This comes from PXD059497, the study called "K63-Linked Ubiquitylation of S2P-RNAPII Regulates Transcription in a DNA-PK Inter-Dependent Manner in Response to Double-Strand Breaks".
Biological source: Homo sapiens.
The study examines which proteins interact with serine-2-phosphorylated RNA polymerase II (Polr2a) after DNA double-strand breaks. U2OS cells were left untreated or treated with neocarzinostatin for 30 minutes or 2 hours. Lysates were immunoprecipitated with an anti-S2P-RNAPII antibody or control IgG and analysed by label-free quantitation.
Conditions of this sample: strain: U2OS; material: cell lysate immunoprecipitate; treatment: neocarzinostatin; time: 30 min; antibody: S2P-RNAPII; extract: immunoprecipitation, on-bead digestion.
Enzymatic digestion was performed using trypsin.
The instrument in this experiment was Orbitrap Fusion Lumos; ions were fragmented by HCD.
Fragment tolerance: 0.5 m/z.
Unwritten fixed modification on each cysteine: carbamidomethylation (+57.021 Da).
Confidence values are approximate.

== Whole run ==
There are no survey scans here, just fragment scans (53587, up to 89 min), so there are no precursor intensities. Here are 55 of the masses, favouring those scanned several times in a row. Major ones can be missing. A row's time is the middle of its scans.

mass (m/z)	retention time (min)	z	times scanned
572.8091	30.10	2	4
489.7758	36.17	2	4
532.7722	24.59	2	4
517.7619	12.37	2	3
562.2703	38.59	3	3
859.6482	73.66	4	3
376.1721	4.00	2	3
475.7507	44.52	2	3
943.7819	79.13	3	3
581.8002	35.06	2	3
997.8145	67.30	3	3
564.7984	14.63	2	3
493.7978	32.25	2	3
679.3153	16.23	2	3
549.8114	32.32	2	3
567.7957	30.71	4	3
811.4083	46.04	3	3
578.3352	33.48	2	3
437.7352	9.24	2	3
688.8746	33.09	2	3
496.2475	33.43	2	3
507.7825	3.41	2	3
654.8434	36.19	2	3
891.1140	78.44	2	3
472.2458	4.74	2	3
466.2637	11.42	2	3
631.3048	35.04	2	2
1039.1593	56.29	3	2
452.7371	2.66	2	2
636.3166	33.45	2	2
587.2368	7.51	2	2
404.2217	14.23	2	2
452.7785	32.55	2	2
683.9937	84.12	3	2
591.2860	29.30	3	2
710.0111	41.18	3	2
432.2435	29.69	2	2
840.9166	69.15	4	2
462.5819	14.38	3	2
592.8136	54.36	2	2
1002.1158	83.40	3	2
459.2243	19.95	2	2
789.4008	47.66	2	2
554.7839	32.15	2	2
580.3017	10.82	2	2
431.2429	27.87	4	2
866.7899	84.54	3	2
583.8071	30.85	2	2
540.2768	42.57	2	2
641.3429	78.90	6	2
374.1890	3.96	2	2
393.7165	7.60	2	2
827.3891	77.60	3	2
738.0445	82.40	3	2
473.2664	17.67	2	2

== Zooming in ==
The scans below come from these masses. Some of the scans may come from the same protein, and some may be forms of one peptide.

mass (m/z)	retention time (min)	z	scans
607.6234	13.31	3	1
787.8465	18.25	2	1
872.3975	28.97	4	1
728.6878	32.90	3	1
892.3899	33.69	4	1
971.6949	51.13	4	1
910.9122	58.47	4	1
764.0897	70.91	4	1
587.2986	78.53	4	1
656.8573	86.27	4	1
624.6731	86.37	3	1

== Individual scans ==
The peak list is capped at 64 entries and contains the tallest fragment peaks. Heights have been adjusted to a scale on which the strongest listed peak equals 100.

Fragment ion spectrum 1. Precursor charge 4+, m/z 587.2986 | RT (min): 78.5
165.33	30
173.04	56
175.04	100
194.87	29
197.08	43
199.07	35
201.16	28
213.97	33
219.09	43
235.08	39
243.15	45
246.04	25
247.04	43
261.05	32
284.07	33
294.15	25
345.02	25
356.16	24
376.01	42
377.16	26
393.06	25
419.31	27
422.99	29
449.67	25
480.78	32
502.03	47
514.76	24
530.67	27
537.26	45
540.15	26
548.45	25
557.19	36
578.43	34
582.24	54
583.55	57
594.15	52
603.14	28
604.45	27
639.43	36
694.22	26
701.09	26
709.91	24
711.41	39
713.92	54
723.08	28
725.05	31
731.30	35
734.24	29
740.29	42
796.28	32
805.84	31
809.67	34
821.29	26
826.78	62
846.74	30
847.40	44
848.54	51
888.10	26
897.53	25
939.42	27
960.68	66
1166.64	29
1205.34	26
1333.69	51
Explained peaks:
y1+ 175.04
b2-NH3+ 261.05
y5++ 356.16
b3+ 393.06
y7++ 480.78
y12+++ or y8++ 537.26
b4+ 540.15
y4+ 582.24
y9++ or y14+++ 603.14
b11++ 694.22
b17+++ 725.05
y11++ 731.30
y6+ 847.40
y7+ 960.68
y10+ 1333.69
Proposed peptides:
1) YNDFVVFQEMLLHKFPYR	99%
Protein: Sorting nexin-8 (SNX8, Q9Y5X2)

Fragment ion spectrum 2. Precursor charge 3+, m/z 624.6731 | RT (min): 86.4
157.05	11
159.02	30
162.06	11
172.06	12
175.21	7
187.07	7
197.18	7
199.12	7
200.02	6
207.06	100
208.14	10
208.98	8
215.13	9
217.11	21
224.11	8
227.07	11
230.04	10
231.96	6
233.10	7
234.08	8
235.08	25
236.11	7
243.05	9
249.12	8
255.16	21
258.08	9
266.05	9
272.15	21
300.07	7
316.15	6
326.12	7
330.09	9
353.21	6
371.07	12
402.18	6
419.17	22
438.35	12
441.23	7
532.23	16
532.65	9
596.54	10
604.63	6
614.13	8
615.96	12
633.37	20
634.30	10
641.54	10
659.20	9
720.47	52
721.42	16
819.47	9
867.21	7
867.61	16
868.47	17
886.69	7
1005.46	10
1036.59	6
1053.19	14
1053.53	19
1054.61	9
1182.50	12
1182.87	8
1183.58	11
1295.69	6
Explained peaks:
y1-H2O+ 157.05
immonium W 159.02
y1+ 175.21
a2+ 207.06
b2-H2O+ 217.11
b2+ 235.08
y2-NH3+ 255.16
y2+ 272.15
b3-H2O+ 330.09
y3-NH3+ 402.18
y3+ 419.17
y4+ 532.23
y5+ 633.37
y5+ isotope 634.30
y6+ 720.47
y6+ isotope 721.42
b7+ or y13++ 819.47
y7+ 867.61
b8+ 1005.46
y8-NH3+ 1036.59
y8+ 1053.53
y8+ isotope 1054.61
y9+ 1182.50
y10+ 1295.69
Proposed peptides:
1) SFLTKLEWFSTLFPR	99%
Protein: Pre-mRNA-splicing factor 38B (PRPF38B, Q5VTL8)

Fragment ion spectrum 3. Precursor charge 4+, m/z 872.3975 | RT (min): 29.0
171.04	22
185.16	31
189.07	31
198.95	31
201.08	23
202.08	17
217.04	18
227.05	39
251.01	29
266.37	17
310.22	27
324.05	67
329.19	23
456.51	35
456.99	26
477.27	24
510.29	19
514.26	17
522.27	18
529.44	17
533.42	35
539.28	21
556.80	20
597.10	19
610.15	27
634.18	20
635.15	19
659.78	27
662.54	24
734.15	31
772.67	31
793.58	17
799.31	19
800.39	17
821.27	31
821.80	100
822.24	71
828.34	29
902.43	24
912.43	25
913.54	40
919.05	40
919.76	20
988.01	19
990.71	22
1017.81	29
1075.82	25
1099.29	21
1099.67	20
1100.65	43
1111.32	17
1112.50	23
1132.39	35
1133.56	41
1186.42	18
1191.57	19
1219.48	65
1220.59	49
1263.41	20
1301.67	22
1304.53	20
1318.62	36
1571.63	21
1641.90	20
Explained peaks:
a2+ 171.04
b2+ 198.95
b3-H2O+ 310.22
b4+ or y7++ 456.99
b5+ 514.26
y4+ 533.42
y10++ 610.15
y11++ 659.78
b7+ 734.15
b8+ 821.27
y7+ 912.43
b10+ 1099.29
y9+ 1132.39
y10+ 1219.48
y10+ isotope 1220.59
y11+ 1318.62
y14+ 1641.90
Proposed peptides:
1) TPEEGGYSYDISEKTTSPPEVSGYSYEKTER	99%
Protein: Microtubule-associated protein 1B (MAP1B, P46821)

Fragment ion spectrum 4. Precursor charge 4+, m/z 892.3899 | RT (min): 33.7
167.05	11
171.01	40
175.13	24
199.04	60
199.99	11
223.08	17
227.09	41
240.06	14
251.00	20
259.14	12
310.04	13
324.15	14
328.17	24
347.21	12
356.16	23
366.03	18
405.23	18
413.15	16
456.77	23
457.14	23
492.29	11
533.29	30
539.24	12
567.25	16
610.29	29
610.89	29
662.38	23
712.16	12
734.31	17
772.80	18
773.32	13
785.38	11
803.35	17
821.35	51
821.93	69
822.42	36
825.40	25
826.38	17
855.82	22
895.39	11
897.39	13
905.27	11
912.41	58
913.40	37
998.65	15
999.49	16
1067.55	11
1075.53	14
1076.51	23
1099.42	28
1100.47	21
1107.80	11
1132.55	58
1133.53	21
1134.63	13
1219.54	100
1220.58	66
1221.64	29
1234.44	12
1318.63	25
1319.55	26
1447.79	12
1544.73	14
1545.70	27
Compared with scan 3, the neutral mass is about 79.97 Da heavier. The peaks in common include that scan's b8+, b10+, y4+, y7+, y9+, y10+, y10++ and y11+.
Explained peaks:
a2+ 171.01
y1+ 175.13
b2+ 199.04
b3-H2O+ 310.04
b3+ 328.17
y3+ 405.23
y7++ 456.77
b4+ 457.14
y4+ 533.29
y10++ 610.29
y5+ 662.38
b7+ 734.31
b8-H2O+ 803.35
b8+ 821.35
y6+ 825.40
y7-NH3+ 895.39
y15++ 905.27
y7+ 912.41
y7+ isotope 913.40
y25+++ 999.49
y8+ 1075.53
b10+ 1099.42
b10+ isotope 1100.47
y9+ 1132.55
y9+ isotope 1133.53
y10+ 1219.54
y10+ isotope 1220.58
y21++ 1234.44
y11+ 1318.63
y12+ 1447.79
y13+ 1544.73
Proposed peptides:
1) TPEEGGYSYDISEKTTS[Phospho]PPEVSGYSYEKTER	90%
Protein: Microtubule-associated protein 1B (MAP1B, P46821)

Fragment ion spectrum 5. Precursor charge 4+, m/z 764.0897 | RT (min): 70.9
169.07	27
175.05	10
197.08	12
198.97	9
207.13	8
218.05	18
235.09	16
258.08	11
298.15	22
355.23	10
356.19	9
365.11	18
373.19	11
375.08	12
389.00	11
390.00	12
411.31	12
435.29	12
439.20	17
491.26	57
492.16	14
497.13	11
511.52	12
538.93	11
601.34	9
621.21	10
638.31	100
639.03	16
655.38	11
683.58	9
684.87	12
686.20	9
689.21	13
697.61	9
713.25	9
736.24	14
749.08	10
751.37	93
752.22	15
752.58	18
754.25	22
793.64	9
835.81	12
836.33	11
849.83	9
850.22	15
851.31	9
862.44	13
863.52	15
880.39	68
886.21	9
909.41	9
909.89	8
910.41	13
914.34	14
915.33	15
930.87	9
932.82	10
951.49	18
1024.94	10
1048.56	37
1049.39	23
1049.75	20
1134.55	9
Explained peaks:
y1+ 175.05
y3-NH3+ 373.19
b3+ 439.20
y4+ 491.26
y4+ isotope 492.16
y5+ 638.31
b5+ 655.38
b10++ 684.87
y6+ 751.37
y6+ isotope 752.22
b6+ 754.25
b13++ 849.83
y7-H2O+ 862.44
y7+ 880.39
b7+ 914.34
y8+ 951.49
y9+ 1048.56
y9+ isotope 1049.39
Proposed peptides:
1) WDHESVCKYYLCGFCPAELFTNTR	99%
Protein: Luc7-like protein 3 (LUC7L3, O95232)

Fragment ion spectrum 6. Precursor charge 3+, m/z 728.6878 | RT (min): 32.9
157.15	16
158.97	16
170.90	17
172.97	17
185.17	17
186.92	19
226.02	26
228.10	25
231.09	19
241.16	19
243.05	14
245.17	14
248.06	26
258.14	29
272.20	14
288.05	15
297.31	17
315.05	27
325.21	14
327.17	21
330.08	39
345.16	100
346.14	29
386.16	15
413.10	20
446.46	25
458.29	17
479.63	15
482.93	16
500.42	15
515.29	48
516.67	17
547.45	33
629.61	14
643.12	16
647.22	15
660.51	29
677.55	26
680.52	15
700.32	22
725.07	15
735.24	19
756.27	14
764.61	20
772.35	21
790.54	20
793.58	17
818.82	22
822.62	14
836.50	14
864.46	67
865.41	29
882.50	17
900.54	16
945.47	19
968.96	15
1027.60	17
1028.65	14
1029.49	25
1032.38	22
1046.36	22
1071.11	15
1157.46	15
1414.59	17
Explained peaks:
y2-NH3+ 231.09
y2+ 248.06
b5++ 258.14
b3+ 315.05
y3-H2O+ 327.17
y3+ 345.16
b4+ or b9++ 386.16
y4+ 446.46
b5+ or b11++ 515.29
y5+ 547.45
y11++ or b7+ 643.12
y6+ 660.51
b14-H2O++ 680.52
b8+ 700.32
y7-NH3+ 790.54
y8+ 864.46
y8+ isotope 865.41
b19++ 968.96
y9+ 1027.60
b11+ 1029.49
b12+ 1157.46
Proposed peptides:
1) DKAAEAGGAEEQYGFLTTPTK	99%
Protein: Microtubule-associated protein 1B (MAP1B, P46821)

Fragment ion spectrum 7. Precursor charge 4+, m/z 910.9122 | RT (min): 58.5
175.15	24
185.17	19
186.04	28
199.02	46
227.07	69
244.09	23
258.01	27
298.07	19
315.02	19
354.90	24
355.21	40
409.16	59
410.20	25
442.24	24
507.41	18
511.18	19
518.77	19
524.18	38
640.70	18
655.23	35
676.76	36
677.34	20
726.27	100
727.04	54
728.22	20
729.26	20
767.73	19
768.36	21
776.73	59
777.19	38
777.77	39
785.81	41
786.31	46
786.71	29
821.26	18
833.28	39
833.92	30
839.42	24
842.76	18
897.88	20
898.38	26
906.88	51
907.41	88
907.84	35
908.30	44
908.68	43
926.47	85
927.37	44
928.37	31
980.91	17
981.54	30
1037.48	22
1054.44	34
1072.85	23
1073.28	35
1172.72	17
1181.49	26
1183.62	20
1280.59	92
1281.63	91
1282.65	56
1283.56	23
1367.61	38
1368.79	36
Explained peaks:
y1+ 175.15
b2+ 199.02
y2-H2O+ 244.09
b3+ 298.07
y3+ 409.16
y4+ 524.18
y11++ 640.70
y5+ 655.23
b12++ 676.76
y6+ 726.27
b14++ 786.31
y7-H2O+ 821.26
y7+ 839.42
b16-H2O++ 897.88
b16++ 906.88
y8+ 926.47
y8+ isotope 927.37
b17++ 980.91
y9-NH3+ 1037.48
y9+ 1054.44
b19++ 1073.28
b21++ 1181.49
y10+ 1183.62
y11+ 1280.59
y11+ isotope 1281.63
y12+ 1367.61
y12+ isotope 1368.79
Proposed peptides:
1) TPVQDHRSEQSSMSIEFGQESPEQSLAMDFSR	99%
Protein: Microtubule-associated protein 1B (MAP1B, P46821)

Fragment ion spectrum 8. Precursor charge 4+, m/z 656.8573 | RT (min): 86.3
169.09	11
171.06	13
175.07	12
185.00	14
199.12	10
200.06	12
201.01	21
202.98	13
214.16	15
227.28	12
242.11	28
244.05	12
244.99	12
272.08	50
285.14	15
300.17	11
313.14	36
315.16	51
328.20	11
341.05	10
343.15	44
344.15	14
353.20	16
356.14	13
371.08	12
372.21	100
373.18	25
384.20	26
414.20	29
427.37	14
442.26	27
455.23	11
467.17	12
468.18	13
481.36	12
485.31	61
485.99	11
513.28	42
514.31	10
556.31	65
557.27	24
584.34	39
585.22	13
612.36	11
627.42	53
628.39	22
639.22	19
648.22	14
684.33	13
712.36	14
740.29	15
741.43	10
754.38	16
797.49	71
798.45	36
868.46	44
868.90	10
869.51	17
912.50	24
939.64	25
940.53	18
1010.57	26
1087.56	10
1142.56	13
Explained peaks:
a3+ 244.05
b3+ 272.08
y3+ 315.16
b4+ 343.15
y4+ 372.21
y4+ isotope 373.18
a5+ 414.20
b5+ 442.26
y5+ 485.31
b6+ 513.28
b6+ isotope 514.31
y6+ 556.31
y6+ isotope 557.27
b7+ 584.34
b7+ isotope 585.22
y7+ 627.42
y7+ isotope 628.39
b9+ 754.38
y9+ 797.49
y9+ isotope 798.45
y10+ 868.46
b11+ 912.50
y11+ 939.64
y11+ isotope 940.53
y12+ 1010.57
Proposed peptides:
1) AAEAVAAAVGTGATTAAVMAAAGIAAIGPAK	99%
Protein: Microtubule-associated protein 1B (MAP1B, P46821)

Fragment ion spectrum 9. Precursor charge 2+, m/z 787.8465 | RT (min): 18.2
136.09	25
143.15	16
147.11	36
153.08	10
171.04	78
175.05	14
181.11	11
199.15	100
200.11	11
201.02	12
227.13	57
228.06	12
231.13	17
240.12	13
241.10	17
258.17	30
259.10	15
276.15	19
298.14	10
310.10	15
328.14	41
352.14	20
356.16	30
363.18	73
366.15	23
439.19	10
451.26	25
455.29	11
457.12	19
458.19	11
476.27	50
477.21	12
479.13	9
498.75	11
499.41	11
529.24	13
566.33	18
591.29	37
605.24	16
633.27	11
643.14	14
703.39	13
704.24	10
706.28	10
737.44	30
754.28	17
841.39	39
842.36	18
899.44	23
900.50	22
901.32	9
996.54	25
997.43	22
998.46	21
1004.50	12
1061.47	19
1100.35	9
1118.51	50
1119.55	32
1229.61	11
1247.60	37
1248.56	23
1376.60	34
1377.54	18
Against scan 4, this peptide measures about 1991.85 Da lighter. Shared peaks include scan 4's b2+, b3+ and b4+.
Explained peaks:
immonium Y 136.09
y1+ 147.11
a2+ 171.04
b2-H2O+ 181.11
b2+ 199.15
y2-H2O+ 258.17
y2+ 276.15
b3-H2O+ 310.10
b3+ 328.14
y3+ 363.18
b4-H2O+ 439.19
b4+ 457.12
y4+ 476.27
y4+ isotope 477.21
y5+ 591.29
a7+ 706.28
y13++ 737.44
y6+ 754.28
y7+ 841.39
y7+ isotope 842.36
y8+ 1004.50
y9+ 1061.47
y10+ 1118.51
y10+ isotope 1119.55
y11+ 1247.60
y11+ isotope 1248.56
y12+ 1376.60
y12+ isotope 1377.54
Proposed peptides:
1) TPEEGGYSYDISEK	99%
Protein: Microtubule-associated protein 1B (MAP1B, P46821)

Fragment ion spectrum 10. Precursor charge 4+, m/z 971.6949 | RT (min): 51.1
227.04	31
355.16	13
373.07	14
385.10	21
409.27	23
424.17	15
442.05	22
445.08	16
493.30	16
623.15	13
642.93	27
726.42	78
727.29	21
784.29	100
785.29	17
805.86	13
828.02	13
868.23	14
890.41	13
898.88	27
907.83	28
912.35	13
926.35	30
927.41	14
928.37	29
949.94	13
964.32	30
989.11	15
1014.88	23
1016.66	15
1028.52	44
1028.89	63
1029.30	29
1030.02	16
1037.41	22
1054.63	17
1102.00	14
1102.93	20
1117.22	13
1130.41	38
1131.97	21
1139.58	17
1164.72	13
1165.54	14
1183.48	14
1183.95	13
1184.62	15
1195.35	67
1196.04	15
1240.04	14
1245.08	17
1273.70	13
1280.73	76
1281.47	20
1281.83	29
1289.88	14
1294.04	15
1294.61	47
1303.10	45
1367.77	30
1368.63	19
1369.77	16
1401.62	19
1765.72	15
Against scan 7, the neutral mass is about 243.13 Da heavier. Recurring here: scan 7's y3+, y6+, y8+, y9+, y10+, y11+ and y12+. Shifted by that mass, divided by the ion's charge: scan 7's b16++ to 1028.89 (b18++ here), b17++ to 1102.00 (b19++ here).
Explained peaks:
b2-NH3+ 227.04
y3+ 409.27
b4-H2O+ 424.17
y6+ 726.42
y6+ isotope 727.29
b7+ 784.29
b7+ isotope 785.29
y8+ 926.35
y8+ isotope 927.41
b17++ 964.32
b18++ 1028.89
y9+ 1054.63
b19++ 1102.00
b20++ 1130.41
b10+ 1164.72
y10-H2O+ 1165.54
y10+ 1183.48
y11+ 1280.73
y12+ 1367.77
y12+ isotope 1368.63
Proposed peptides:
1) SRTPVQDHRSEQSSMSIEFGQESPEQSLAMDFSR	90%
Protein: Microtubule-associated protein 1B (MAP1B, P46821)

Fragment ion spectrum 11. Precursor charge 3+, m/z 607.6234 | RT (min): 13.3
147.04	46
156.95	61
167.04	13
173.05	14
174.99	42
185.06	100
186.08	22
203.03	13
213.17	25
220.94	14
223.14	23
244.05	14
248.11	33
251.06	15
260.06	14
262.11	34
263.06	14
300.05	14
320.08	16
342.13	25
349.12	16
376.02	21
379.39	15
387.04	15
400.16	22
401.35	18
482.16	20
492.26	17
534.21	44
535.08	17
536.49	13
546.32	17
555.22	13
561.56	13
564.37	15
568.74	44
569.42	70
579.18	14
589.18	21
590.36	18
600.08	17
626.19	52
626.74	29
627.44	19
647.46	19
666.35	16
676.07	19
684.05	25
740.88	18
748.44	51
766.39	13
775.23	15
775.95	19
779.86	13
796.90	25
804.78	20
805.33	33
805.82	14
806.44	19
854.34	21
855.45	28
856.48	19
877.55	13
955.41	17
Explained peaks:
y1+ 147.04
a2+ 156.95
b2-H2O+ 167.04
y3++ 174.99
b2+ 185.06
a3+ 244.05
y2+ 248.11
y3+ 349.12
b4+ 387.04
y5+ 534.21
y5+ isotope 535.08
y10++ 564.37
y6+ 647.46
y7+ 748.44
y14++ 775.23
y8+ 877.55
Proposed peptides:
1) SPSDSGYSYETIGKTTK	99%
Protein: Microtubule-associated protein 1B (MAP1B, P46821)

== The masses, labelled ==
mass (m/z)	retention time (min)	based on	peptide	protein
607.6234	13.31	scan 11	SPSDSGYSYETIGKTTK	MAP1B
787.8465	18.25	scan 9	TPEEGGYSYDISEK	MAP1B
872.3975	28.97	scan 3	TPEEGGYSYDISEKTTSPPEVSGYSYEKTER	MAP1B
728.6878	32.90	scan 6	DKAAEAGGAEEQYGFLTTPTK	MAP1B
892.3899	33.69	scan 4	TPEEGGYSYDISEKTTS[Phospho]PPEVSGYSYEKTER	MAP1B
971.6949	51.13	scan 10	SRTPVQDHRSEQSSMSIEFGQESPEQSLAMDFSR	MAP1B
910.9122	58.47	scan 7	TPVQDHRSEQSSMSIEFGQESPEQSLAMDFSR	MAP1B
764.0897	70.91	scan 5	WDHESVCKYYLCGFCPAELFTNTR	LUC7L3
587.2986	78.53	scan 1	YNDFVVFQEMLLHKFPYR	SNX8
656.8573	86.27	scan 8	AAEAVAAAVGTGATTAAVMAAAGIAAIGPAK	MAP1B
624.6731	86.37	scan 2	SFLTKLEWFSTLFPR	PRPF38B

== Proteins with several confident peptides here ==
- Scans 3, 4, 6, 7, 8, 9, 10 and 11: 7 peptides of Microtubule-associated protein 1B (MAP1B, P46821). These scans cover residues 791-821, 1050-1070, 1631-1664, 1915-1931 and 1949-1979 of its 2468 residues.